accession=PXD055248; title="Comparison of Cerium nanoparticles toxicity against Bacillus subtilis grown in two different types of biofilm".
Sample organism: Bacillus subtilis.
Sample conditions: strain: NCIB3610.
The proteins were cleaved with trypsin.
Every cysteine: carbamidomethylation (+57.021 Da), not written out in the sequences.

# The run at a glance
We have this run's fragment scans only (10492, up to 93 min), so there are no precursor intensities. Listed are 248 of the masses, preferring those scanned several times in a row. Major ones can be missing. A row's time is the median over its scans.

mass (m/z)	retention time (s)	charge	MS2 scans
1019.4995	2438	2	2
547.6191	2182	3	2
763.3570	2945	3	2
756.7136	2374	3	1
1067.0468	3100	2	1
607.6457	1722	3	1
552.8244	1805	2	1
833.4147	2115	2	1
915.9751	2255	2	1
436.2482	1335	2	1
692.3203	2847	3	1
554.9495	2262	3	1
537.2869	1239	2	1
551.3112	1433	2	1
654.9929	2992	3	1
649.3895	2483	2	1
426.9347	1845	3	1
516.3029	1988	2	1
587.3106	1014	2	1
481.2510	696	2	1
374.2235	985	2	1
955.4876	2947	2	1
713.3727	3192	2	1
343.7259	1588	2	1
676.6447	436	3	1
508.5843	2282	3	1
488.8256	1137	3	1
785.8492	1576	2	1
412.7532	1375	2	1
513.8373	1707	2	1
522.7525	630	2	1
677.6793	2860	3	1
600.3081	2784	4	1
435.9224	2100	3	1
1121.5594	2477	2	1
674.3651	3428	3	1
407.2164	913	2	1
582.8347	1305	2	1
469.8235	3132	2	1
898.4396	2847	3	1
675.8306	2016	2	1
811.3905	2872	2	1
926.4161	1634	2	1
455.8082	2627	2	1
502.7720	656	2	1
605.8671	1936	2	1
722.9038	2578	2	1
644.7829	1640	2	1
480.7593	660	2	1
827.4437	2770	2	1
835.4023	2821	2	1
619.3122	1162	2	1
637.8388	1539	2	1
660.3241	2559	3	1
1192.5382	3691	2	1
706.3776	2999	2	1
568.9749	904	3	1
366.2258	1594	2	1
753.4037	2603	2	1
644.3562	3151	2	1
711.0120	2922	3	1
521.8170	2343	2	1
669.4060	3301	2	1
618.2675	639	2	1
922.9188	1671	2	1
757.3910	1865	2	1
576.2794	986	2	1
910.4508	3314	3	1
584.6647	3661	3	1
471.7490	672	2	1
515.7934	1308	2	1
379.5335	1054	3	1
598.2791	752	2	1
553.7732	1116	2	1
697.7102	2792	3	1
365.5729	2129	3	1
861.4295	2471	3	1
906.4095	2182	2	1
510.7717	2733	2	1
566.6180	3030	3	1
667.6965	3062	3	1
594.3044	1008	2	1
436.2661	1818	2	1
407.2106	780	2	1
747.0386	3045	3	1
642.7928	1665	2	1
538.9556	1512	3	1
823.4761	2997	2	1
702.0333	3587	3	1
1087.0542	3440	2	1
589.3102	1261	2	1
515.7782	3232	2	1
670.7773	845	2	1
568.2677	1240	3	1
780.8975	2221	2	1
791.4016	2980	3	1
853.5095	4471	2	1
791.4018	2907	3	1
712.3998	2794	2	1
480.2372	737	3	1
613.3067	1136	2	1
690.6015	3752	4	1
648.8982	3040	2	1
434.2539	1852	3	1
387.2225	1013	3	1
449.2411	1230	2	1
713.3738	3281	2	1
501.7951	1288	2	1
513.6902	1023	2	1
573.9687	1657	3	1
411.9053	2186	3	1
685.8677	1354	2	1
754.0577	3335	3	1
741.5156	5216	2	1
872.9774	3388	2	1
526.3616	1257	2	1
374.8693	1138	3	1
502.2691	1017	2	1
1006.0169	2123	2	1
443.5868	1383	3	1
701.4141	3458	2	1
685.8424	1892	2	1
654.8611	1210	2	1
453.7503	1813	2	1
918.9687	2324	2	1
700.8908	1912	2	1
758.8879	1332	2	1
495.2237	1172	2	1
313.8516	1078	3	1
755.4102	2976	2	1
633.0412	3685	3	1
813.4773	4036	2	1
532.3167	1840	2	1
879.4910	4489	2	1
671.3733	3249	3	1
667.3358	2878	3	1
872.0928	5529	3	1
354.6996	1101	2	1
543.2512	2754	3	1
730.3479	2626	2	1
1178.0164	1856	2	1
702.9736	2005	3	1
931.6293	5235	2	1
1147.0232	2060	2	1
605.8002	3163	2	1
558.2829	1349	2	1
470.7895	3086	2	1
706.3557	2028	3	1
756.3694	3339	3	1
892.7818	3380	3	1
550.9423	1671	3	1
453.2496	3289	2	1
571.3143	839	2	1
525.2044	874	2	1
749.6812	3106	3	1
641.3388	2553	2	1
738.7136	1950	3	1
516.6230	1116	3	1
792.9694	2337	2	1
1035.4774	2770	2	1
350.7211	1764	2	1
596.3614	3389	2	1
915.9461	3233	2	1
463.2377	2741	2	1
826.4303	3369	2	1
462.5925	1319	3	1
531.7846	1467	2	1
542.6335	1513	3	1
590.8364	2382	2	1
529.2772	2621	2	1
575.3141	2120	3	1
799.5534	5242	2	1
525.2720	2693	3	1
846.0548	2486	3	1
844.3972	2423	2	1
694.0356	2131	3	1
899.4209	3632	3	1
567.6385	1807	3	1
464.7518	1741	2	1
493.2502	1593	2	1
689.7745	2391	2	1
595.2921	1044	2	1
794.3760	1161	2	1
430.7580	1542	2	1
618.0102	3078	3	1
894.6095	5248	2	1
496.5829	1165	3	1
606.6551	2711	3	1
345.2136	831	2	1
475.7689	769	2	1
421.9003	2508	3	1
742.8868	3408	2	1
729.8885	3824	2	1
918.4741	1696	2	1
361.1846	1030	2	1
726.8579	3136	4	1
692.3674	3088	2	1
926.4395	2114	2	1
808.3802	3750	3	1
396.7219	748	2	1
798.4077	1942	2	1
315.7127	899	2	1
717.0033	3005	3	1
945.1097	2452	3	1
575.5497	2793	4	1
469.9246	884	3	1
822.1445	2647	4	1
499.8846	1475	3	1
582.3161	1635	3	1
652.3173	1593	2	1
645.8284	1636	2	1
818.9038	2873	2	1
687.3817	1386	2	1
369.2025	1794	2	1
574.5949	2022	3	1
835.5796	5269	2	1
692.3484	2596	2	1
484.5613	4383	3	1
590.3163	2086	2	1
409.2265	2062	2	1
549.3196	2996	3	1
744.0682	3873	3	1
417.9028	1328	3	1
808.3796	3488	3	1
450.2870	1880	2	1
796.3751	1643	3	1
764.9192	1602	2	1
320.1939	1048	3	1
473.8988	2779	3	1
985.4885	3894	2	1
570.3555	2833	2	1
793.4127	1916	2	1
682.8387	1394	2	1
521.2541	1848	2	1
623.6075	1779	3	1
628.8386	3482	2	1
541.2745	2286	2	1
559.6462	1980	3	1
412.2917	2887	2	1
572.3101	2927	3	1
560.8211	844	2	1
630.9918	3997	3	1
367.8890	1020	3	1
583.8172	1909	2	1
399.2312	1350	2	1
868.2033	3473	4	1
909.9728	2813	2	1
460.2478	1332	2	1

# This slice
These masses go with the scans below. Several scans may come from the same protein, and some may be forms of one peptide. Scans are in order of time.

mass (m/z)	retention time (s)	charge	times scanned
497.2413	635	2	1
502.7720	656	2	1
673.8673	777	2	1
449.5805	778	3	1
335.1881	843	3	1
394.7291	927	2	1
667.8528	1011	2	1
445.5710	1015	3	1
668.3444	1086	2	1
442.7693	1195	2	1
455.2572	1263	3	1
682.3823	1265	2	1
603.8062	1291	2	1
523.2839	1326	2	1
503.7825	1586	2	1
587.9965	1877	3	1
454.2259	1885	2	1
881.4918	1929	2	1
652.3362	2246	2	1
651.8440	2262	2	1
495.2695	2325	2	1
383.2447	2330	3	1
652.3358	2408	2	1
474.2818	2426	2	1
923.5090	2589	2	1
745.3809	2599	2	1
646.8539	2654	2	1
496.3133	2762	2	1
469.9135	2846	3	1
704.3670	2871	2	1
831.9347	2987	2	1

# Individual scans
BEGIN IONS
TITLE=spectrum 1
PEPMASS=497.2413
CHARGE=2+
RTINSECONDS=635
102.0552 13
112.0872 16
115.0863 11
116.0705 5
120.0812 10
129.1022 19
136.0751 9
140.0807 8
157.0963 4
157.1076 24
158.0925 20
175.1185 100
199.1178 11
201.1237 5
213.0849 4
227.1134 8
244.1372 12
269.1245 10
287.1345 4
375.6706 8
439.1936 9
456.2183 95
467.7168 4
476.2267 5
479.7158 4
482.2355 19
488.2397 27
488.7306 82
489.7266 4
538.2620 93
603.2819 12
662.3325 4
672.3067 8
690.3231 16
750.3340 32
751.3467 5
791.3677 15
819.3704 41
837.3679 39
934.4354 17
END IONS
Assignments:
m/z 175.1185: y1
m/z 538.2620: y4
m/z 750.3340: y6
m/z 375.6706: y6 2+
m/z 837.3679: y7
m/z 244.1372: b2
m/z 456.2183: b4
m/z 603.2819: b5
m/z 690.3231: b6
m/z 819.3704: b7
m/z 157.1076: y1-H2O
m/z 158.0925: y1-NH3
m/z 287.1345: y2-NH3
m/z 227.1134: b2-NH3
m/z 439.1936: b4-NH3
m/z 672.3067: b6-H2O
m/z 791.3677: a7
m/z 488.2397: parent-H2O 2+
m/z 488.7306: parent-NH3 2+
m/z 213.0849: int(PD)
m/z 102.0552: imm E
m/z 112.0872: imm R-NH3
m/z 120.0812: imm F
Sequences that fit: {"RSPDFSER": "99%"}
Source protein: Uncharacterized protein YjdH (yjdH, O31649)

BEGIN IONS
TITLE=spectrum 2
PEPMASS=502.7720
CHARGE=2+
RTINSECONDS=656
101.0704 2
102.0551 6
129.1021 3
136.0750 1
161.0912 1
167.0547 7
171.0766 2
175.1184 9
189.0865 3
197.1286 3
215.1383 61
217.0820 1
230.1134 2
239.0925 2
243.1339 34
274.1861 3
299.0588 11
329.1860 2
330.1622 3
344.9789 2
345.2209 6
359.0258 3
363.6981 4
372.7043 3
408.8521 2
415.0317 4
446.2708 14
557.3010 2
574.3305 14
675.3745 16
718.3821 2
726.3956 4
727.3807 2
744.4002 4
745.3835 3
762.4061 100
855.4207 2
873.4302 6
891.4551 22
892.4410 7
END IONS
Assignments:
m/z 175.1184: y1
m/z 274.1861: y2
m/z 345.2209: y3
m/z 446.2708: y4
m/z 574.3305: y5
m/z 675.3745: y6
m/z 762.4061: y7
m/z 891.4551: y8
m/z 243.1339: b2
m/z 330.1622: b3
m/z 557.3010: y5-NH3
m/z 329.1860: y6-H2O 2+
m/z 744.4002: y7-H2O
m/z 745.3835: y7-NH3
m/z 372.7043: y7-H2O 2+
m/z 873.4302: y8-H2O
m/z 215.1383: a2
m/z 161.0912: int(ST-CO)
m/z 171.0766: int(ST-H2O)
m/z 189.0865: int(ST)
m/z 217.0820: int(ES)
m/z 230.1134: int(TQ)
m/z 101.0704: imm Q
m/z 102.0551: imm E
Sequences that fit: {"LESTQTAVR": "99%"}
Source protein: Cell wall-associated protease (wprA, P54423)

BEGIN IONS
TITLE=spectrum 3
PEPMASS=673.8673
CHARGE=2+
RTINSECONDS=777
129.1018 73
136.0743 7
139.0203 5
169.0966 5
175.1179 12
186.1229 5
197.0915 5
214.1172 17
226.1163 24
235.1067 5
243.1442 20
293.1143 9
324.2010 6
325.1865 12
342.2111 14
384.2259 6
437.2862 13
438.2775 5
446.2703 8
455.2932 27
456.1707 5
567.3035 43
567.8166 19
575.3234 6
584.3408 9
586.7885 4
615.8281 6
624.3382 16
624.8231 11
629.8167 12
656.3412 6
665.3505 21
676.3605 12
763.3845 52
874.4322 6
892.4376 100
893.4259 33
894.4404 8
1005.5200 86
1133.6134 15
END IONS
Assignments:
m/z 175.1179: y1
m/z 446.2703: y4
m/z 575.3234: y5
m/z 676.3605: y6
m/z 763.3845: y7
m/z 892.4376: y8
m/z 1005.5200: y9
m/z 1133.6134: y10
m/z 567.3035: y10 2+
m/z 624.3382: y11 2+
m/z 214.1172: b2
m/z 342.2111: b3
m/z 455.2932: b4
m/z 584.3408: b5
m/z 874.4322: y8-H2O
m/z 615.8281: y11-NH3 2+
m/z 197.0915: b2-NH3
m/z 324.2010: b3-H2O
m/z 325.1865: b3-NH3
m/z 437.2862: b4-H2O
m/z 438.2775: b4-NH3
m/z 186.1229: a2
m/z 665.3505: parent-NH3 2+
m/z 243.1442: int(NK)
Sequences that fit: {"VNKLESTQ[Deamidated]TAVR": "98%"}
Source protein: Cell wall-associated protease (wprA, P54423)

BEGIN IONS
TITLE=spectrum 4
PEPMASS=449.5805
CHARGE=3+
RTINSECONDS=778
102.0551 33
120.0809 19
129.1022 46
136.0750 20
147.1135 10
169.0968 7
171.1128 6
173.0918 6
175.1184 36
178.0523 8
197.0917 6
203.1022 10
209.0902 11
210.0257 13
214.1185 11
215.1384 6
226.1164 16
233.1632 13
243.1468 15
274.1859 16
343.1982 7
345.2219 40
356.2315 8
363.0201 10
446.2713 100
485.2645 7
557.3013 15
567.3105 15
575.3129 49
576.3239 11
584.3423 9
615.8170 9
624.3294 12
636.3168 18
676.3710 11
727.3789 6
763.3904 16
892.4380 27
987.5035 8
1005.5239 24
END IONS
The same neutral mass as scan 3, at another charge and at about the same time. The peaks in common include that scan's y4, y5, y6, y7, y8, y9, y10 2+ and y11 2+.
Assignments:
m/z 175.1184: y1
m/z 274.1859: y2
m/z 345.2219: y3
m/z 446.2713: y4
m/z 575.3129: y5
m/z 676.3710: y6
m/z 763.3904: y7
m/z 892.4380: y8
m/z 1005.5239: y9
m/z 567.3105: y10 2+
m/z 624.3294: y11 2+
m/z 214.1185: b2
m/z 584.3423: b5
m/z 557.3013: y5-H2O
m/z 987.5035: y9-H2O
m/z 615.8170: y11-NH3 2+
m/z 197.0917: b2-NH3
m/z 171.1128: int(AV)
m/z 173.0918: int(TA)
m/z 243.1468: int(NK)
m/z 356.2315: int(NKL)
m/z 102.0551: imm E
Sequences that fit: {"VNKLESTQ[Deamidated]TAVR": "99%"}
Source protein: Cell wall-associated protease (wprA, P54423)

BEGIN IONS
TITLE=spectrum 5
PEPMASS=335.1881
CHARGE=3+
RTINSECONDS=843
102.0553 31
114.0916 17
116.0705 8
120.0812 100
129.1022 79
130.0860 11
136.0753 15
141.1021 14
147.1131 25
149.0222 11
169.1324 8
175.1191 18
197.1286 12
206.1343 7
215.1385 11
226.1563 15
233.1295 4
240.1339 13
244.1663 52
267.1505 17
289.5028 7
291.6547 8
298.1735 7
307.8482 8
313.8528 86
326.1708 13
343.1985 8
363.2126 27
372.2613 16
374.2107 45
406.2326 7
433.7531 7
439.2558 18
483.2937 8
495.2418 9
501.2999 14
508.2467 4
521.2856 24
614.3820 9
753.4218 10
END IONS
Assignments:
m/z 147.1131: y1
m/z 244.1663: y2
m/z 372.2613: y3
m/z 501.2999: y4
m/z 129.1022: y1-H2O
m/z 130.0860: y1-NH3
m/z 226.1563: y2-H2O
m/z 483.2937: y4-H2O
m/z 363.2126: y6-H2O 2+
m/z 197.1286: b2-CH4SO
m/z 326.1708: b3-CH4SO
m/z 439.2558: b4-CH4SO
m/z 233.1295: a2
m/z 102.0553: imm E
Sequences that fit: {"M[Oxidation]IEIEKPK": "99%"}
Source protein: DNA-directed RNA polymerase subunit alpha (rpoA, P20429)

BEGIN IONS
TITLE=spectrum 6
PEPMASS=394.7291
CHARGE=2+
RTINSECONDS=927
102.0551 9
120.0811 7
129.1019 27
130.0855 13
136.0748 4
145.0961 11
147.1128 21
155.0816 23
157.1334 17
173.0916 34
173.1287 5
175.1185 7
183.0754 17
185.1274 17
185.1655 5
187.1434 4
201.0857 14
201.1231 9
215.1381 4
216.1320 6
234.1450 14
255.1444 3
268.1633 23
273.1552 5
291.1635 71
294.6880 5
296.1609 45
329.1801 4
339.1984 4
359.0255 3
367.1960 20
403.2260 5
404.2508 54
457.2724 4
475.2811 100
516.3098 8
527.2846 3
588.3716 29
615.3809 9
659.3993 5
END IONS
Assignments:
m/z 147.1128: y1
m/z 234.1450: y2
m/z 291.1635: y3
m/z 404.2508: y4
m/z 475.2811: y5
m/z 588.3716: y6
m/z 294.6880: y6 2+
m/z 659.3993: y7
m/z 201.0857: b2
m/z 129.1019: y1-H2O
m/z 130.0855: y1-NH3
m/z 216.1320: y2-H2O
m/z 273.1552: y3-H2O
m/z 457.2724: y5-H2O
m/z 183.0754: b2-H2O
m/z 296.1609: b3-H2O
m/z 367.1960: b4-H2O
m/z 102.0551: a1
m/z 173.0916: a2
m/z 157.1334: int(AI-CO)
m/z 185.1274: int(AI)
m/z 329.1801: int(ALGS)
Sequences that fit: {"EAIALGSK": "99%"}
Source protein: DNA-directed RNA polymerase subunit alpha (rpoA, P20429)

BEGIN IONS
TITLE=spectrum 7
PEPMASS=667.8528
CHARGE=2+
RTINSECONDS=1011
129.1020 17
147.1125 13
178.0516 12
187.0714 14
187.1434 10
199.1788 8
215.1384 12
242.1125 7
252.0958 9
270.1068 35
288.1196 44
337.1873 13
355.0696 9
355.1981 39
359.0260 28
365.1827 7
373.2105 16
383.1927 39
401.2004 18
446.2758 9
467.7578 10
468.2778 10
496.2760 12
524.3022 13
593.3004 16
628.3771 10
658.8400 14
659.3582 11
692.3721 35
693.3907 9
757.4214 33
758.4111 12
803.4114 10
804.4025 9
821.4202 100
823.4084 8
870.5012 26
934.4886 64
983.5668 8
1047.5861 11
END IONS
Assignments:
m/z 147.1125: y1
m/z 446.2758: y4
m/z 593.3004: y5
m/z 692.3721: y6
m/z 821.4202: y7
m/z 934.4886: y8
m/z 467.7578: y8 2+
m/z 1047.5861: y9
m/z 524.3022: y9 2+
m/z 187.0714: b2
m/z 288.1196: b3
m/z 401.2004: b4
m/z 129.1020: y1-H2O
m/z 628.3771: y6-CH4SO
m/z 757.4214: y7-CH4SO
m/z 803.4114: y7-H2O
m/z 804.4025: y7-NH3
m/z 870.5012: y8-CH4SO
m/z 270.1068: b3-H2O
m/z 383.1927: b4-H2O
m/z 496.2760: b5-H2O
m/z 373.2105: a4
m/z 658.8400: parent-H2O 2+
m/z 187.1434: int(TL-CO)
m/z 215.1384: int(TL)
Sequences that fit: {"EGTLIEVM[Oxidation]NGKK": "99%"}
Source protein: Cell wall-associated protease (wprA, P54423)

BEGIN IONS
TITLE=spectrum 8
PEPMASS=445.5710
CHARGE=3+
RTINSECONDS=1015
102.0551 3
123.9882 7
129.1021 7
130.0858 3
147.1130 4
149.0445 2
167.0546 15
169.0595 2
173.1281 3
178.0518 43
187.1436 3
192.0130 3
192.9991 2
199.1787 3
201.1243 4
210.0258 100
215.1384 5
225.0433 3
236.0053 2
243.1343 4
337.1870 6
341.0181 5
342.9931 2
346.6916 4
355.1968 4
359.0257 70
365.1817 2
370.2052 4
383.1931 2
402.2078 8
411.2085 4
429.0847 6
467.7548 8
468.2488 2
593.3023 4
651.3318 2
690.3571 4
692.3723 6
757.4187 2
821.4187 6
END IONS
The same neutral mass as scan 7, in a different charge state and at about the same time. Recurring here: scan 7's y1, y5, y6, y7 and y8 2+.
Assignments:
m/z 147.1130: y1
m/z 593.3023: y5
m/z 692.3723: y6
m/z 346.6916: y6 2+
m/z 821.4187: y7
m/z 411.2085: y7 2+
m/z 467.7548: y8 2+
m/z 129.1021: y1-H2O
m/z 130.0858: y1-NH3
m/z 757.4187: y7-CH4SO
m/z 402.2078: y7-H2O 2+
m/z 169.0595: b2-H2O
m/z 383.1931: b4-H2O
m/z 102.0551: a1
Sequences that fit: {"EGTLIEVM[Oxidation]NGKK": "90%"}
Source protein: Cell wall-associated protease (wprA, P54423)

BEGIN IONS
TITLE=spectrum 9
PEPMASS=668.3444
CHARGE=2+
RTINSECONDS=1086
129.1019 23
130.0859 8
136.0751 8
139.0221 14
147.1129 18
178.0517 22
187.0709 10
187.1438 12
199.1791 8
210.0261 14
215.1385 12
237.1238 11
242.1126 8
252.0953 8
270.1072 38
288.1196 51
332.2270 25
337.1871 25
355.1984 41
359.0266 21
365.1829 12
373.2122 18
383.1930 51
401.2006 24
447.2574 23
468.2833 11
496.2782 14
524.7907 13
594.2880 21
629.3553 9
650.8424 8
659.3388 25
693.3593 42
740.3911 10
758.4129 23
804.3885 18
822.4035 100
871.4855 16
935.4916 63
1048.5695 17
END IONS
Relative to scan 8, this peptide measures about 0.98 Da heavier. The peaks in common include scan 8's y1. Moved by the same mass: that scan's y5 to 594.2880, y6 to 693.3593, y7 to 822.4035.
Assignments:
m/z 147.1129: y1
m/z 332.2270: y3
m/z 447.2574: y4
m/z 594.2880: y5
m/z 693.3593: y6
m/z 822.4035: y7
m/z 935.4916: y8
m/z 1048.5695: y9
m/z 524.7907: y9 2+
m/z 187.0709: b2
m/z 288.1196: b3
m/z 401.2006: b4
m/z 129.1019: y1-H2O
m/z 130.0859: y1-NH3
m/z 804.3885: y7-H2O
m/z 871.4855: y8-CH4SO
m/z 270.1072: b3-H2O
m/z 383.1930: b4-H2O
m/z 496.2782: b5-H2O
m/z 659.3388: parent-H2O 2+
m/z 187.1438: int(TL-CO)
m/z 215.1385: int(TL)
Sequences that fit: {"EGTLIEVM[Oxidation]N[Deamidated]GKK": "99%"}
Source protein: Cell wall-associated protease (wprA, P54423)

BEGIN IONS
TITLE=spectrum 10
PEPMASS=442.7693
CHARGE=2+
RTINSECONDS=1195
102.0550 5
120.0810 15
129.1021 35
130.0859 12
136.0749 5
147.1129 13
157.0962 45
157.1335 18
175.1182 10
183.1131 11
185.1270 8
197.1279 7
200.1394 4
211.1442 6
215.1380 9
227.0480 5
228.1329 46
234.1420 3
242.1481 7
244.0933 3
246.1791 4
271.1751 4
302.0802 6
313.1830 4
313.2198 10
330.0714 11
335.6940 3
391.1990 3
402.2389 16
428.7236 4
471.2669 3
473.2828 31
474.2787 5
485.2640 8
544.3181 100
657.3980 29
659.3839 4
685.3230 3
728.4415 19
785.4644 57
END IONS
Assignments:
m/z 175.1182: y1
m/z 402.2389: y3
m/z 473.2828: y4
m/z 544.3181: y5
m/z 657.3980: y6
m/z 728.4415: y7
m/z 785.4644: y8
m/z 157.0962: b2
m/z 228.1329: b3
m/z 271.1751: y2-NH3
m/z 129.1021: a2
m/z 200.1394: a3
m/z 157.1335: int(AI-CO)
m/z 185.1270: int(AI)
m/z 242.1481: int(GAI)
m/z 313.1830: int(GAIA)
Sequences that fit: {"VGAIAANIR": "99%"}
Source protein: Large ribosomal subunit protein uL6 (rplF, P46898)

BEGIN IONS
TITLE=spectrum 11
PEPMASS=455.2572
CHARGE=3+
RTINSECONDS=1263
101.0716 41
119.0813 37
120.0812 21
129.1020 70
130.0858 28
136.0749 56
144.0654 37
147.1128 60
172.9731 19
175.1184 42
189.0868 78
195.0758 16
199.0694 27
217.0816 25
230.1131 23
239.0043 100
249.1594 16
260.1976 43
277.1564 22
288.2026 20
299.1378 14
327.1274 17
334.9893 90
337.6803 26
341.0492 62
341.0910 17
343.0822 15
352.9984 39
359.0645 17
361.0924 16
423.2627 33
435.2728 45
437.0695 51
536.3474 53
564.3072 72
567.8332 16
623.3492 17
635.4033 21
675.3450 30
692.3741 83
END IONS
Assignments:
m/z 147.1128: y1
m/z 260.1976: y2
m/z 423.2627: y3
m/z 536.3474: y4
m/z 635.4033: y5
m/z 567.8332: y9 2+
m/z 230.1131: b2
m/z 129.1020: y1-H2O
m/z 130.0858: y1-NH3
m/z 623.3492: y10-NH3 2+
m/z 101.0716: imm Q
m/z 136.0749: imm Y
Sequences that fit: {"TQKQDQVLYLK": "99%"}
Source protein: Cell wall-associated protease (wprA, P54423)

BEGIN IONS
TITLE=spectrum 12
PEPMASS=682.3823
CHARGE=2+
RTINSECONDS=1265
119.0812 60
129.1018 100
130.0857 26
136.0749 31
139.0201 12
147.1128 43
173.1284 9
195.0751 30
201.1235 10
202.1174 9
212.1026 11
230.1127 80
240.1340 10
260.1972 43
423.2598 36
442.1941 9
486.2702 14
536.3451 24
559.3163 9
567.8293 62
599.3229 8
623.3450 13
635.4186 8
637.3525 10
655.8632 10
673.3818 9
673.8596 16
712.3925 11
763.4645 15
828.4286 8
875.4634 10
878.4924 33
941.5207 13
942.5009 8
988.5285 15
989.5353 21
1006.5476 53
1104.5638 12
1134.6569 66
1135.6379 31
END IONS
Same neutral mass as scan 11, in a different charge state and at about the same time. The peaks in common include that scan's b2, y1, y2, y3, y4, y5 and y9 2+.
Assignments:
m/z 147.1128: y1
m/z 260.1972: y2
m/z 423.2598: y3
m/z 536.3451: y4
m/z 635.4186: y5
m/z 763.4645: y6
m/z 878.4924: y7
m/z 1006.5476: y8
m/z 1134.6569: y9
m/z 567.8293: y9 2+
m/z 230.1127: b2
m/z 486.2702: b4
m/z 828.4286: b7
m/z 941.5207: b8
m/z 1104.5638: b9
m/z 129.1018: y1-H2O
m/z 130.0857: y1-NH3
m/z 988.5285: y8-H2O
m/z 989.5353: y8-NH3
m/z 559.3163: y9-NH3 2+
m/z 623.3450: y10-NH3 2+
m/z 212.1026: b2-H2O
m/z 202.1174: a2
m/z 673.3818: parent-H2O 2+
m/z 673.8596: parent-NH3 2+
m/z 136.0749: imm Y
Sequences that fit: {"TQKQDQVLYLK": "99%"}
Source protein: Cell wall-associated protease (wprA, P54423)

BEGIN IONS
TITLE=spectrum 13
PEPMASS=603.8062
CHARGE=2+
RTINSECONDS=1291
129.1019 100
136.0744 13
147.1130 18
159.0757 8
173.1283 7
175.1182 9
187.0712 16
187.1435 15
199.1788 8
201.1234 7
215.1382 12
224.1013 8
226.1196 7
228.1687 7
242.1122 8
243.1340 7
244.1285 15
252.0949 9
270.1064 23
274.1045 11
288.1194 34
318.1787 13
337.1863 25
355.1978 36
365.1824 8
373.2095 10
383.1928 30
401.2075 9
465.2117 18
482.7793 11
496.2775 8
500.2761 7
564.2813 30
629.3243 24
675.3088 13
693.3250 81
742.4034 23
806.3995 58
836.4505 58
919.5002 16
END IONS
Relative to scan 7, this peptide measures about 128.09 Da lighter. Shared peaks include scan 7's b2, b3, b4 and y1. Shifted by that mass: that scan's y4 to 318.1787 (y3 here), y5 to 465.2117 (y4 here), y6 to 564.2813 (y5 here), y7 to 693.3250 (y6 here), y8 to 806.3995 (y7 here).
Assignments:
m/z 147.1130: y1
m/z 318.1787: y3
m/z 465.2117: y4
m/z 564.2813: y5
m/z 693.3250: y6
m/z 806.3995: y7
m/z 919.5002: y8
m/z 187.0712: b2
m/z 288.1194: b3
m/z 401.2075: b4
m/z 742.4034: b7
m/z 129.1019: y1-H2O
m/z 629.3243: y6-CH4SO
m/z 675.3088: y6-H2O
m/z 270.1064: b3-H2O
m/z 383.1928: b4-H2O
m/z 496.2775: b5-H2O
m/z 159.0757: a2
m/z 373.2095: a4
m/z 187.1435: int(TL-CO)
m/z 215.1382: int(TL)
m/z 243.1340: int(IE)
Sequences that fit: {"EGTLIEVM[Oxidation]NGK": "99%"}
Source protein: Cell wall-associated protease (wprA, P54423)

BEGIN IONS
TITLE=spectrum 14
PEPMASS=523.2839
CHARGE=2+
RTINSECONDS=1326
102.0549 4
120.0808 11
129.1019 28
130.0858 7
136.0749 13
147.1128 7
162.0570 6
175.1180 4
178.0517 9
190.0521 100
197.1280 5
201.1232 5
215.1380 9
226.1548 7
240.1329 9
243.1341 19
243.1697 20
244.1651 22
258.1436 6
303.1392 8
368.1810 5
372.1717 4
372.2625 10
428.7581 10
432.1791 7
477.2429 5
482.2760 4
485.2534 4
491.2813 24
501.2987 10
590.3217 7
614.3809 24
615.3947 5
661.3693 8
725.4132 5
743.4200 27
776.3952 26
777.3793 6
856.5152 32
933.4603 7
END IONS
Compared with scan 5, this peptide measures about 42.01 Da heavier. Shared peaks include that scan's y1, y2, y3 and y4.
Assignments:
m/z 147.1128: y1
m/z 244.1651: y2
m/z 372.2625: y3
m/z 501.2987: y4
m/z 614.3809: y5
m/z 743.4200: y6
m/z 856.5152: y7
m/z 428.7581: y7 2+
m/z 190.0521: b1
m/z 303.1392: b2
m/z 432.1791: b3
m/z 129.1019: y1-H2O
m/z 130.0858: y1-NH3
m/z 226.1548: y2-H2O
m/z 725.4132: y6-H2O
m/z 368.1810: b3-CH4SO
m/z 162.0570: a1
m/z 491.2813: parent-CH4SO 2+
m/z 215.1380: int(IE-CO)
m/z 240.1329: int(EK-H2O)
m/z 243.1341: int(IE)
m/z 258.1436: int(EK)
m/z 102.0549: imm E
Sequences that fit: {"[Acetyl]-M[Oxidation]IEIEKPK": "99%"}
Source protein: DNA-directed RNA polymerase subunit alpha (rpoA, P20429)

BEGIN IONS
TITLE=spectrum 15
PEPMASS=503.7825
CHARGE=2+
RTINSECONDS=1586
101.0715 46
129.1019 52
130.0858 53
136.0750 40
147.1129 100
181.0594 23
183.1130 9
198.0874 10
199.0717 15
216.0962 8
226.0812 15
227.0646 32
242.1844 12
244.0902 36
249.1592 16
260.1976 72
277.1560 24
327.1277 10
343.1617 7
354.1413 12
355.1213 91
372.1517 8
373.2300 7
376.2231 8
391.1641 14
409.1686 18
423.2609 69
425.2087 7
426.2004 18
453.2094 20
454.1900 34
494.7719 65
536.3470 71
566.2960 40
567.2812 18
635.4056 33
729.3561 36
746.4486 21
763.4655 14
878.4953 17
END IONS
Relative to scan 11, the neutral mass is about 357.20 Da lighter. Recurring here: scan 11's y1, y2, y3, y4 and y5.
Assignments:
m/z 147.1129: y1
m/z 260.1976: y2
m/z 423.2609: y3
m/z 536.3470: y4
m/z 635.4056: y5
m/z 763.4655: y6
m/z 878.4953: y7
m/z 244.0902: b2
m/z 372.1517: b3
m/z 129.1019: y1-H2O
m/z 130.0858: y1-NH3
m/z 242.1844: y2-H2O
m/z 746.4486: y6-NH3
m/z 226.0812: b2-H2O
m/z 227.0646: b2-NH3
m/z 354.1413: b3-H2O
m/z 355.1213: b3-NH3
m/z 453.2094: b4-H2O
m/z 454.1900: b4-NH3
m/z 566.2960: b5-H2O
m/z 567.2812: b5-NH3
m/z 729.3561: b6-H2O
m/z 101.0715: a1
m/z 216.0962: a2
m/z 494.7719: parent-H2O 2+
m/z 249.1592: int(LY-CO)
m/z 277.1560: int(LY)
m/z 343.1617: int(DQV)
m/z 376.2231: int(VLY)
m/z 136.0750: imm Y
Sequences that fit: {"QDQVLYLK": "99%"}
Source protein: Cell wall-associated protease (wprA, P54423)

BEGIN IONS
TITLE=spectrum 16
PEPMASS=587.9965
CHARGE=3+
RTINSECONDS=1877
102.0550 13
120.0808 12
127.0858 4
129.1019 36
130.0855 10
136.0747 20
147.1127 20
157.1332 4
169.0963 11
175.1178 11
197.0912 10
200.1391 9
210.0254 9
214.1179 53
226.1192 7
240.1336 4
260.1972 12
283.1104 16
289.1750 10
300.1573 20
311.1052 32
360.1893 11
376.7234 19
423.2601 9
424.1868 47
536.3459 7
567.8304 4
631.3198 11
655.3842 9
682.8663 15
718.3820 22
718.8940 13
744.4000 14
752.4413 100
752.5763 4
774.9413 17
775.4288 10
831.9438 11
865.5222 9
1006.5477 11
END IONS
Against scan 12, the neutral mass is about 398.22 Da heavier. The peaks in common include scan 12's y1, y2, y3, y4, y8 and y9 2+.
Assignments:
m/z 147.1127: y1
m/z 260.1972: y2
m/z 423.2601: y3
m/z 536.3459: y4
m/z 1006.5477: y8
m/z 567.8304: y9 2+
m/z 682.8663: y11 2+
m/z 718.3820: y12 2+
m/z 774.9413: y13 2+
m/z 831.9438: y14 2+
m/z 214.1179: b2
m/z 129.1019: y1-H2O
m/z 130.0855: y1-NH3
m/z 197.0912: b2-NH3
m/z 136.0747: imm Y
Sequences that fit: {"VNIATQ[Deamidated]KQDQVLYLK": "95%"}
Source protein: Cell wall-associated protease (wprA, P54423)

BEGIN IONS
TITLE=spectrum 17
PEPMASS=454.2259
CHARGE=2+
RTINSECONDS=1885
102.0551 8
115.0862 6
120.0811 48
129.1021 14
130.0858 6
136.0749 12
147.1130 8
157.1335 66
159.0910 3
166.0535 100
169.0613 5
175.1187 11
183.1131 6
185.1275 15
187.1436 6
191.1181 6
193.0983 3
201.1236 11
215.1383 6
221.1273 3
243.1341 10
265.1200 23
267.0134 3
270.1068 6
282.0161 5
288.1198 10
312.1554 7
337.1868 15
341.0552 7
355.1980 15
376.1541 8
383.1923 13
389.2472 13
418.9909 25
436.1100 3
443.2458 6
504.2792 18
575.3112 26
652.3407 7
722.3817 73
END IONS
Relative to scan 13, this peptide measures about 299.16 Da lighter. The peaks in common include that scan's b3. Shifted by that mass: that scan's y4 to 166.0535 (y1 here), y5 to 265.1200 (y2 here).
Assignments:
m/z 166.0535: y1
m/z 265.1200: y2
m/z 288.1198: b3
m/z 201.1236: y2-CH4SO
m/z 376.1541: y3-H2O
m/z 169.0613: b2-H2O
m/z 270.1068: b3-H2O
m/z 383.1923: b4-H2O
m/z 102.0551: a1
Sequences that fit: {"EGTLIEVM[Oxidation]": "50%"}
Source protein: Cell wall-associated protease (wprA, P54423), if the peptide is right

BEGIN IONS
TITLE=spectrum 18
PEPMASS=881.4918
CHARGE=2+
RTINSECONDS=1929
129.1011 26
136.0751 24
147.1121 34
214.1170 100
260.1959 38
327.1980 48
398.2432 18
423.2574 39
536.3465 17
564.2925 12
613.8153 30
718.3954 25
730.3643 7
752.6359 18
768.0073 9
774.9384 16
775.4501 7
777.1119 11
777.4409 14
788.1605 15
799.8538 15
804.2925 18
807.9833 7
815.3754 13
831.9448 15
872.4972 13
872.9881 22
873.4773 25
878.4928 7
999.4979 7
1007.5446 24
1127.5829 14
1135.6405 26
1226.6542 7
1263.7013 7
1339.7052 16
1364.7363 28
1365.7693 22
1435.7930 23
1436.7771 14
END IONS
Same neutral mass as scan 16, in a different charge state. A modification may sit on another residue here, which would move the fragments between the two sites. Recurring here: that scan's b2, y1, y2, y3, y4, y12 2+, y13 2+ and y14 2+.
Assignments:
m/z 147.1121: y1
m/z 260.1959: y2
m/z 423.2574: y3
m/z 536.3465: y4
m/z 878.4928: y7
m/z 1007.5446: y8
m/z 1135.6405: y9
m/z 1263.7013: y10
m/z 1364.7363: y11
m/z 1435.7930: y12
m/z 718.3954: y12 2+
m/z 774.9384: y13 2+
m/z 831.9448: y14 2+
m/z 214.1170: b2
m/z 327.1980: b3
m/z 398.2432: b4
m/z 999.4979: b9
m/z 1127.5829: b10
m/z 564.2925: b10 2+
m/z 1226.6542: b11
m/z 613.8153: b11 2+
m/z 1339.7052: b12
m/z 129.1011: y1-H2O
m/z 872.4972: parent-H2O 2+
m/z 872.9881: parent-NH3 2+
m/z 136.0751: imm Y
Sequences that fit: {"VNIATQKQ[Deamidated]DQVLYLK": "98%"}
Source protein: Cell wall-associated protease (wprA, P54423)

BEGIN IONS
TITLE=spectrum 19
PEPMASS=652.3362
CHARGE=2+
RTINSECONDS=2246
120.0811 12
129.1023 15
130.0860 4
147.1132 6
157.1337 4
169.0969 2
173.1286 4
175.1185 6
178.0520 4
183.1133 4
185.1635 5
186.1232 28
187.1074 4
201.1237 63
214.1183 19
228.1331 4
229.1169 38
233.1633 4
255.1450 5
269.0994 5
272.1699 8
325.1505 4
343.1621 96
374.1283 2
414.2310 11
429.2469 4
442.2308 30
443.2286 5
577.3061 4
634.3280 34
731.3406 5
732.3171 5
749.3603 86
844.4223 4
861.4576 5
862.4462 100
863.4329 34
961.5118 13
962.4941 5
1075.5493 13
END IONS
Assignments:
m/z 175.1185: y1
m/z 272.1699: y2
m/z 577.3061: y5
m/z 634.3280: y6
m/z 749.3603: y7
m/z 862.4462: y8
m/z 961.5118: y9
m/z 1075.5493: y10
m/z 229.1169: b2
m/z 343.1621: b3
m/z 442.2308: b4
m/z 255.1450: y2-NH3
m/z 731.3406: y7-H2O
m/z 732.3171: y7-NH3
m/z 844.4223: y8-H2O
m/z 325.1505: b3-H2O
m/z 201.1237: a2
m/z 414.2310: a4
m/z 186.1232: int(NV-CO)
m/z 214.1183: int(NV)
m/z 228.1331: int(IN)
m/z 120.0811: imm F
Sequences that fit: {"DINVIN[Deamidated]GGFTPR": "99%"}
Source protein: Uncharacterized protein YjdH (yjdH, O31649)

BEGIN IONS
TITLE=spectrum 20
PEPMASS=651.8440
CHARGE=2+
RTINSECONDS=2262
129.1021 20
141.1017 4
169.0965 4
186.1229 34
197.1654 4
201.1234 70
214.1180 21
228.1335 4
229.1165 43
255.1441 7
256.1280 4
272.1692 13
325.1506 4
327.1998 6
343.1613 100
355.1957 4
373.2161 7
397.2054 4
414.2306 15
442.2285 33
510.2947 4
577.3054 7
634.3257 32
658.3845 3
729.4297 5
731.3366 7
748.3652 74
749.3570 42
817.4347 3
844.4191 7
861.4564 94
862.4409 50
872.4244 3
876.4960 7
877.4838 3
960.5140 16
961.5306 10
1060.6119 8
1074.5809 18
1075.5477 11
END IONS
Compared with scan 19, this peptide measures about 0.98 Da lighter. Shared peaks include scan 19's b2, b3, b4, y2, y5 and y6. Moved by the same mass: scan 19's y7 to 748.3652, y8 to 861.4564, y9 to 960.5140, y10 to 1074.5809.
Assignments:
m/z 272.1692: y2
m/z 373.2161: y3
m/z 577.3054: y5
m/z 634.3257: y6
m/z 748.3652: y7
m/z 861.4564: y8
m/z 960.5140: y9
m/z 1074.5809: y10
m/z 229.1165: b2
m/z 343.1613: b3
m/z 442.2285: b4
m/z 255.1441: y2-NH3
m/z 731.3366: y7-NH3
m/z 844.4191: y8-NH3
m/z 325.1506: b3-H2O
m/z 201.1234: a2
m/z 414.2306: a4
m/z 186.1229: int(NV-CO)
m/z 214.1180: int(NV)
m/z 228.1335: int(IN)
m/z 327.1998: int(INV)
Sequences that fit: {"DINVINGGFTPR": "99%"}
Source protein: Uncharacterized protein YjdH (yjdH, O31649)

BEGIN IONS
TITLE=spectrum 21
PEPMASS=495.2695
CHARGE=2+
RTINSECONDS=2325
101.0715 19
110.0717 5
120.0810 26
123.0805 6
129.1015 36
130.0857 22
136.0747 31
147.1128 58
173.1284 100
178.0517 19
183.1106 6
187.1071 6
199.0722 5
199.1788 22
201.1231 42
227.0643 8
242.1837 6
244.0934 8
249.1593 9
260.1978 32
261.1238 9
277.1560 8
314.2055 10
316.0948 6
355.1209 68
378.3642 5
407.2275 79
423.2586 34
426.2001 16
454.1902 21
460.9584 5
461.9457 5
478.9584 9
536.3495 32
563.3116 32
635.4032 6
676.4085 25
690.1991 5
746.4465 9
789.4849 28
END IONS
Compared with scan 15, this peptide measures about 17.03 Da lighter. The peaks in common include that scan's y1, y2, y3, y4 and y5. Shifted by that mass: scan 15's b2 to 227.0643, b3 to 355.1209.
Assignments:
m/z 147.1128: y1
m/z 260.1978: y2
m/z 423.2586: y3
m/z 536.3495: y4
m/z 635.4032: y5
m/z 227.0643: b2
m/z 355.1209: b3
m/z 454.1902: b4
m/z 129.1015: y1-H2O
m/z 130.0857: y1-NH3
m/z 242.1837: y2-H2O
m/z 746.4465: y6-NH3
m/z 199.0722: a2
m/z 101.0715: imm Q
m/z 136.0747: imm Y
Sequences that fit: {"[Gln->pyro-Glu]-QDQVLYLK": "99%"}
Source protein: Cell wall-associated protease (wprA, P54423)

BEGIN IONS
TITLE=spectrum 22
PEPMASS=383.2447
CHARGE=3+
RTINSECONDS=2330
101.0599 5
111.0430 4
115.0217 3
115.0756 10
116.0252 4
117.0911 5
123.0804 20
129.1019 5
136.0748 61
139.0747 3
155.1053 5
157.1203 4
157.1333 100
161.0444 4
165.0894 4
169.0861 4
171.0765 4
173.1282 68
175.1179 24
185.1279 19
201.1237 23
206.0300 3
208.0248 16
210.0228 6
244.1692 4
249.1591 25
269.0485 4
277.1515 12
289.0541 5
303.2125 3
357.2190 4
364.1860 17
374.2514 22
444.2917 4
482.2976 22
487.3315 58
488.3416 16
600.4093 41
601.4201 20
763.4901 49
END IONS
Assignments:
m/z 175.1179: y1
m/z 303.2125: y2
m/z 374.2514: y3
m/z 487.3315: y4
m/z 244.1692: y4 2+
m/z 600.4093: y5
m/z 763.4901: y6
m/z 482.2976: y8 2+
m/z 185.1279: b2
m/z 357.2190: y3-NH3
m/z 157.1333: a2
m/z 173.1282: int(IS-CO)
m/z 201.1237: int(IS)
m/z 249.1591: int(LY-CO)
m/z 277.1515: int(LY)
m/z 364.1860: int(SLY)
m/z 136.0748: imm Y
Sequences that fit: {"AISLYLIAKR": "99%"}
Source protein: Uncharacterized protein YjdH (yjdH, O31649)

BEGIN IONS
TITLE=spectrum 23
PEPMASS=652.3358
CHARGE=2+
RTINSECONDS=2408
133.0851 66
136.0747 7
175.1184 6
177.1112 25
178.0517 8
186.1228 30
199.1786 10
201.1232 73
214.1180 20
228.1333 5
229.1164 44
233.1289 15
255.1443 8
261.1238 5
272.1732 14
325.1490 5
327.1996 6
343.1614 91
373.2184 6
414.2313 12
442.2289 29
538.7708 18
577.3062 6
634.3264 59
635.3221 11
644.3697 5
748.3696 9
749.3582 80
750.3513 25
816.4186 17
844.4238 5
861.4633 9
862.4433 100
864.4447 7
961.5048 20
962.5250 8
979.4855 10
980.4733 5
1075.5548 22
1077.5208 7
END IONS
The same precursor as scan 19, but 3 min later. Shared peaks include that scan's y1, y2, y5, y6, y7, y8, y9 and y10.
Assignments:
m/z 175.1184: y1
m/z 272.1732: y2
m/z 373.2184: y3
m/z 577.3062: y5
m/z 634.3264: y6
m/z 749.3582: y7
m/z 862.4433: y8
m/z 961.5048: y9
m/z 1075.5548: y10
m/z 229.1164: b2
m/z 343.1614: b3
m/z 442.2289: b4
m/z 255.1443: y2-NH3
m/z 844.4238: y8-H2O
m/z 325.1490: b3-H2O
m/z 201.1232: a2
m/z 414.2313: a4
m/z 186.1228: int(NV-CO)
m/z 214.1180: int(NV)
m/z 228.1333: int(IN)
m/z 327.1996: int(INV)
Sequences that fit: {"DINVIN[Deamidated]GGFTPR": "99%"}
Source protein: Uncharacterized protein YjdH (yjdH, O31649)

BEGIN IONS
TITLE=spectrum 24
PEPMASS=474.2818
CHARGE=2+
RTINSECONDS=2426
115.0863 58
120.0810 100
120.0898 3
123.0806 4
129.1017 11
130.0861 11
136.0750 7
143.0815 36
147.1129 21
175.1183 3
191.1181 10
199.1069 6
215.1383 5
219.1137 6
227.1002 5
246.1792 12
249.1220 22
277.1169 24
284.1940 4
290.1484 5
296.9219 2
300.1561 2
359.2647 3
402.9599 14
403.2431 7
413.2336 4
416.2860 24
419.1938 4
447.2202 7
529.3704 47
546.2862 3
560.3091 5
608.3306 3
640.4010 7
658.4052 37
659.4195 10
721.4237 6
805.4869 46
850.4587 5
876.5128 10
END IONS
Assignments:
m/z 147.1129: y1
m/z 246.1792: y2
m/z 359.2647: y3
m/z 416.2860: y4
m/z 529.3704: y5
m/z 658.4052: y6
m/z 805.4869: y7
m/z 403.2431: y7 2+
m/z 876.5128: y8
m/z 143.0815: b2
m/z 290.1484: b3
m/z 419.1938: b4
m/z 129.1017: y1-H2O
m/z 130.0861: y1-NH3
m/z 640.4010: y6-H2O
m/z 115.0863: a2
m/z 191.1181: int(AF-CO)
m/z 219.1137: int(AF)
m/z 249.1220: int(FE-CO)
m/z 277.1169: int(FE)
m/z 284.1940: int(IGL)
m/z 300.1561: int(EIG)
m/z 447.2202: int(FEIG)
m/z 120.0810: imm F
Sequences that fit: {"AAFEIGLVK": "99%"}
Source protein: Benzaldehyde dehydrogenase YfmT (yfmT, O06478)

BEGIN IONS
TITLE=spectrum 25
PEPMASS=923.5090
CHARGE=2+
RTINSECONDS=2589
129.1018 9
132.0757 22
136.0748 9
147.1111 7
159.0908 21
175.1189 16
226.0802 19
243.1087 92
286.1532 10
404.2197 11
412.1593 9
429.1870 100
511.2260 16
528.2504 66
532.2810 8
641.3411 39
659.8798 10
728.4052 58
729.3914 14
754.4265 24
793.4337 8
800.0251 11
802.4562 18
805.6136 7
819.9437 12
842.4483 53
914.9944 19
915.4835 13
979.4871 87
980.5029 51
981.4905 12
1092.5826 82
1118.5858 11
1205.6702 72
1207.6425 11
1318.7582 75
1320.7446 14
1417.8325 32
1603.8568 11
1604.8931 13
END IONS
Assignments:
m/z 175.1189: y1
m/z 404.2197: y3
m/z 532.2810: y4
m/z 728.4052: y6
m/z 842.4483: y7
m/z 1092.5826: y9
m/z 1205.6702: y10
m/z 1318.7582: y11
m/z 659.8798: y11 2+
m/z 1417.8325: y12
m/z 802.4562: y13 2+
m/z 243.1087: b2
m/z 429.1870: b3
m/z 528.2504: b4
m/z 641.3411: b5
m/z 754.4265: b6
m/z 286.1532: y2-NH3
m/z 226.0802: b2-NH3
m/z 412.1593: b3-NH3
m/z 511.2260: b4-NH3
m/z 914.9944: parent-NH3 2+
m/z 159.0908: imm W
Sequences that fit: {"NQWVIIIHNPVQTQR": "99%"}
Source protein: Uncharacterized protein YjdH (yjdH, O31649)

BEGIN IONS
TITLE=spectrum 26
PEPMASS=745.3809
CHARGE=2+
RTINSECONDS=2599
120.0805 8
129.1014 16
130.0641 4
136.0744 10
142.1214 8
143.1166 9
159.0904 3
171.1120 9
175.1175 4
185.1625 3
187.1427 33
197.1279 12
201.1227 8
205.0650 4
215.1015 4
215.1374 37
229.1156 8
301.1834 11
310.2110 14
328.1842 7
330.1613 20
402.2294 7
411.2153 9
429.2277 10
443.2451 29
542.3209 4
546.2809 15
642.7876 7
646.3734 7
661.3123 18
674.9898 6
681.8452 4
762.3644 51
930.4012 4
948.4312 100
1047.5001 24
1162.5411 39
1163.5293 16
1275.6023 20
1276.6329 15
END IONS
Assignments:
m/z 301.1834: y3
m/z 402.2294: y4
m/z 546.2809: y6
m/z 661.3123: y7
m/z 762.3644: y8
m/z 948.4312: y9
m/z 1047.5001: y10
m/z 1162.5411: y11
m/z 1275.6023: y12
m/z 215.1374: b2
m/z 443.2451: b4
m/z 542.3209: b5
m/z 129.1014: y1-H2O
m/z 197.1279: b2-H2O
m/z 310.2110: b3-H2O
m/z 187.1427: a2
m/z 201.1227: int(LD-CO)
m/z 215.1015: int(DV)
m/z 229.1156: int(LD)
m/z 328.1842: int(LDV)
m/z 330.1613: int(TLD)
m/z 429.2277: int(TLDV)
m/z 159.0904: imm W
Sequences that fit: {"LTLDVWTDGSTGPK": "99%"}
Source protein: DNA-directed RNA polymerase subunit alpha (rpoA, P20429)

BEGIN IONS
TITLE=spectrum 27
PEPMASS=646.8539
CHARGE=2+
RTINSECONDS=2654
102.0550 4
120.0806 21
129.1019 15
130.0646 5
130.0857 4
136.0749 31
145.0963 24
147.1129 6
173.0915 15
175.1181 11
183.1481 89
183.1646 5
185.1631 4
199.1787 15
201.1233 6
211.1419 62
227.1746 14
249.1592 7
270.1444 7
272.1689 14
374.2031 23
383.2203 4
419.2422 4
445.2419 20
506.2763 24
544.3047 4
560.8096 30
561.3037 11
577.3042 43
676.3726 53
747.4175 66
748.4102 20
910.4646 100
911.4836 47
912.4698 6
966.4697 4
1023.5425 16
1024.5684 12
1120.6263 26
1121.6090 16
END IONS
Assignments:
m/z 175.1181: y1
m/z 272.1689: y2
m/z 419.2422: y3
m/z 506.2763: y4
m/z 577.3042: y5
m/z 676.3726: y6
m/z 747.4175: y7
m/z 910.4646: y8
m/z 1023.5425: y9
m/z 1120.6263: y10
m/z 560.8096: y10 2+
m/z 173.0915: b2
m/z 270.1444: b3
m/z 145.0963: a2
m/z 183.1481: int(PL-CO)
m/z 211.1419: int(PL)
m/z 374.2031: int(PLY)
m/z 445.2419: int(APLY)
m/z 120.0806: imm F
m/z 136.0749: imm Y
Sequences that fit: {"TAPLYAVASFPR": "99%"}
Source protein: Uncharacterized protein YjdH (yjdH, O31649)

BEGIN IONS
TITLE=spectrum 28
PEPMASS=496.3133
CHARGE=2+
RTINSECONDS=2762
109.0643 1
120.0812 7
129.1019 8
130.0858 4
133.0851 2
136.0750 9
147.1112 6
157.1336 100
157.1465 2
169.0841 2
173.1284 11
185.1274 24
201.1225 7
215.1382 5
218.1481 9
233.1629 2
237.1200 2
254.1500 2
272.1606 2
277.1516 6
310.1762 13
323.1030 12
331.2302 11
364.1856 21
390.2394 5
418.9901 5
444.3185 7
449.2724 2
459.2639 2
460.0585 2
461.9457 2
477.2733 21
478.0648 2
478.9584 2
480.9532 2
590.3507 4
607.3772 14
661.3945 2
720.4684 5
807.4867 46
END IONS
Compared with scan 22, this peptide measures about 156.10 Da lighter. The peaks in common include scan 22's b2. Moved by the same mass: that scan's y2 to 147.1112 (y1 here), y3 to 218.1481 (y2 here), y4 to 331.2302 (y3 here), y5 to 444.3185 (y4 here), y6 to 607.3772 (y5 here).
Assignments:
m/z 147.1112: y1
m/z 218.1481: y2
m/z 331.2302: y3
m/z 444.3185: y4
m/z 607.3772: y5
m/z 720.4684: y6
m/z 807.4867: y7
m/z 185.1274: b2
m/z 272.1606: b3
m/z 661.3945: b6
m/z 129.1019: y1-H2O
m/z 130.0858: y1-NH3
m/z 201.1225: y2-NH3
m/z 590.3507: y5-NH3
m/z 254.1500: b3-H2O
m/z 157.1336: a2
m/z 277.1516: int(LY)
m/z 364.1856: int(SLY)
m/z 390.2394: int(LYL)
m/z 136.0750: imm Y
Sequences that fit: {"AISLYLIAK": "99%"}
Source protein: Uncharacterized protein YjdH (yjdH, O31649)

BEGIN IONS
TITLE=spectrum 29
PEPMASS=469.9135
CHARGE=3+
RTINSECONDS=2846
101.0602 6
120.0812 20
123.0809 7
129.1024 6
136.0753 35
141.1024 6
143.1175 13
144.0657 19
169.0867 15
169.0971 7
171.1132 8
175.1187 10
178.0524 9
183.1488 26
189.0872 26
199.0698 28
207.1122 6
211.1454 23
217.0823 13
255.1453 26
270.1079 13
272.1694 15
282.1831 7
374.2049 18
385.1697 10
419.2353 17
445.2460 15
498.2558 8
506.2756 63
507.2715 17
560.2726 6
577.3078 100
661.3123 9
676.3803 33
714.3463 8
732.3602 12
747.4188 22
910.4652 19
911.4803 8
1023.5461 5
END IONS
Against scan 27, the neutral mass is about 115.03 Da heavier. Shared peaks include scan 27's y2, y3, y4, y5, y6, y7, y8 and y9. Shifted by that mass: that scan's b3 to 385.1697 (b4 here).
Assignments:
m/z 175.1187: y1
m/z 272.1694: y2
m/z 419.2353: y3
m/z 506.2756: y4
m/z 577.3078: y5
m/z 676.3803: y6
m/z 747.4188: y7
m/z 374.2049: y7 2+
m/z 910.4652: y8
m/z 1023.5461: y9
m/z 217.0823: b2
m/z 385.1697: b4
m/z 498.2558: b5
m/z 661.3123: b6
m/z 732.3602: b7
m/z 255.1453: y2-NH3
m/z 560.2726: y5-NH3
m/z 199.0698: b2-H2O
m/z 270.1079: b3-H2O
m/z 714.3463: b7-H2O
m/z 189.0872: a2
m/z 141.1024: int(AP-CO)
m/z 143.1175: int(AV-CO)
m/z 169.0971: int(AP)
m/z 171.1132: int(AV)
m/z 183.1488: int(PL-CO)
m/z 211.1454: int(PL)
m/z 282.1831: int(APL)
m/z 445.2460: int(APLY)
m/z 120.0812: imm F
m/z 136.0753: imm Y
Sequences that fit: {"DTAPLYAVASFPR": "99%"}
Source protein: Uncharacterized protein YjdH (yjdH, O31649)

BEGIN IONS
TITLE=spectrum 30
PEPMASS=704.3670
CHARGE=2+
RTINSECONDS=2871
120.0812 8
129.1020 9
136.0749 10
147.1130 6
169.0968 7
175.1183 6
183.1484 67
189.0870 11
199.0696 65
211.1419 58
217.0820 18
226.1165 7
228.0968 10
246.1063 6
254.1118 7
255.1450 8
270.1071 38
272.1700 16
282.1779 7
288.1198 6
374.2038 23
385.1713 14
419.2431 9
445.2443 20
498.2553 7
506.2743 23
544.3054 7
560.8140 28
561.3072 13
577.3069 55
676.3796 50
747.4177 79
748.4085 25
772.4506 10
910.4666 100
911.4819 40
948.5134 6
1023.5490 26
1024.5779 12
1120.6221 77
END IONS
The same neutral mass as scan 29, at another charge and at about the same time. Recurring here: that scan's y3, y4, y5, y6, y7, y7 2+, y8 and y9.
Assignments:
m/z 175.1183: y1
m/z 272.1700: y2
m/z 419.2431: y3
m/z 506.2743: y4
m/z 577.3069: y5
m/z 676.3796: y6
m/z 747.4177: y7
m/z 374.2038: y7 2+
m/z 910.4666: y8
m/z 1023.5490: y9
m/z 1120.6221: y10
m/z 560.8140: y10 2+
m/z 217.0820: b2
m/z 288.1198: b3
m/z 385.1713: b4
m/z 498.2553: b5
m/z 255.1450: y2-NH3
m/z 199.0696: b2-H2O
m/z 270.1071: b3-H2O
m/z 189.0870: a2
m/z 169.0968: int(AP)
m/z 183.1484: int(PL-CO)
m/z 211.1419: int(PL)
m/z 445.2443: int(APLY)
m/z 120.0812: imm F
m/z 136.0749: imm Y
Sequences that fit: {"DTAPLYAVASFPR": "99%"}
Source protein: Uncharacterized protein YjdH (yjdH, O31649)

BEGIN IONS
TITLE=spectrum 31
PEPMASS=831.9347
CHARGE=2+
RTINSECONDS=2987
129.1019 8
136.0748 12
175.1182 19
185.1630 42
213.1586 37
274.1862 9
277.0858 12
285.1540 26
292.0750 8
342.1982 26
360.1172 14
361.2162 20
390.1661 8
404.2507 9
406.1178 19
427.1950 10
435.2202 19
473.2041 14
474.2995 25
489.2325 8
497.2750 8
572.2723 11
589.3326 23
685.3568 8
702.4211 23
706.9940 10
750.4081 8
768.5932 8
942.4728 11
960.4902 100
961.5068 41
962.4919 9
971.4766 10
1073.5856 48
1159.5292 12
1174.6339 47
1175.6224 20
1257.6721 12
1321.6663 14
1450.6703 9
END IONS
Assignments:
m/z 175.1182: y1
m/z 274.1862: y2
m/z 361.2162: y3
m/z 474.2995: y4
m/z 589.3326: y5
m/z 702.4211: y6
m/z 960.4902: y8
m/z 1073.5856: y9
m/z 1174.6339: y10
m/z 1321.6663: y11
m/z 213.1586: b2
m/z 342.1982: b3
m/z 489.2325: b4
m/z 942.4728: y8-H2O
m/z 572.2723: b5-H2O
m/z 685.3568: b6-H2O
m/z 185.1630: a2
m/z 277.0858: int(EM[Oxidation])
m/z 390.1661: int(LEM[Oxidation])
Sequences that fit: {"VLEM[Oxidation]TIEELDLSVR": "99%"}
Source protein: DNA-directed RNA polymerase subunit alpha (rpoA, P20429)

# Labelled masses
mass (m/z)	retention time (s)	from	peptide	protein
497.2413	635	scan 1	RSPDFSER	yjdH
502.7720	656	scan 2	LESTQTAVR	wprA
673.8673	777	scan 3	VNKLESTQ[Deamidated]TAVR	wprA
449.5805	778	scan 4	VNKLESTQ[Deamidated]TAVR	wprA
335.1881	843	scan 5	M[Oxidation]IEIEKPK	rpoA
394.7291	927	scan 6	EAIALGSK	rpoA
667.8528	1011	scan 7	EGTLIEVM[Oxidation]NGKK	wprA
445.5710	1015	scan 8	EGTLIEVM[Oxidation]NGKK	wprA
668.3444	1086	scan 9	EGTLIEVM[Oxidation]N[Deamidated]GKK	wprA
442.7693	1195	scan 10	VGAIAANIR	rplF
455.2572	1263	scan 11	TQKQDQVLYLK	wprA
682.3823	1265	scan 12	TQKQDQVLYLK	wprA
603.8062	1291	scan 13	EGTLIEVM[Oxidation]NGK	wprA
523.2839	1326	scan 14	[Acetyl]-M[Oxidation]IEIEKPK	rpoA
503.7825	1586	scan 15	QDQVLYLK	wprA
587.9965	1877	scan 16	VNIATQ[Deamidated]KQDQVLYLK	wprA
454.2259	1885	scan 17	EGTLIEVM[Oxidation] (uncertain)	wprA, if the peptide is right
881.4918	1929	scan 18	VNIATQKQ[Deamidated]DQVLYLK	wprA
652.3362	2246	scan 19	DINVIN[Deamidated]GGFTPR	yjdH
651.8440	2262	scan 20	DINVINGGFTPR	yjdH
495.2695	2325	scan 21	[Gln->pyro-Glu]-QDQVLYLK	wprA
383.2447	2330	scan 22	AISLYLIAKR	yjdH
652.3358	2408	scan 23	DINVIN[Deamidated]GGFTPR	yjdH
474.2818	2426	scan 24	AAFEIGLVK	yfmT
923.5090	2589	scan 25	NQWVIIIHNPVQTQR	yjdH
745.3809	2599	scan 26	LTLDVWTDGSTGPK	rpoA
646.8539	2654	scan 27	TAPLYAVASFPR	yjdH
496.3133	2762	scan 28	AISLYLIAK	yjdH
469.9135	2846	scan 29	DTAPLYAVASFPR	yjdH
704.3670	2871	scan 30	DTAPLYAVASFPR	yjdH
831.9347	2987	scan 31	VLEM[Oxidation]TIEELDLSVR	rpoA

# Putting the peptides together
- Scans 1, 19, 20, 22, 23, 25, 27, 28, 29 and 30: 7 peptides of Uncharacterized protein YjdH (yjdH, O31649). These scans cover residues 22-29, 80-104 and 107-131 of its 131 residues.
- Scans 2, 3, 4, 7, 8, 9, 11, 12, 13, 15, 16, 18 and 21: 7 peptides of Cell wall-associated protease (wprA, P54423). These scans cover residues 738-749, 754-765 and 780-794 of its 894 residues. Scan 17 may belong here too.
- Scans 5, 6, 14, 26 and 31: 4 peptides of DNA-directed RNA polymerase subunit alpha (rpoA, P20429). These scans cover residues 1-8, 194-215 and 248-261 of its 314 residues.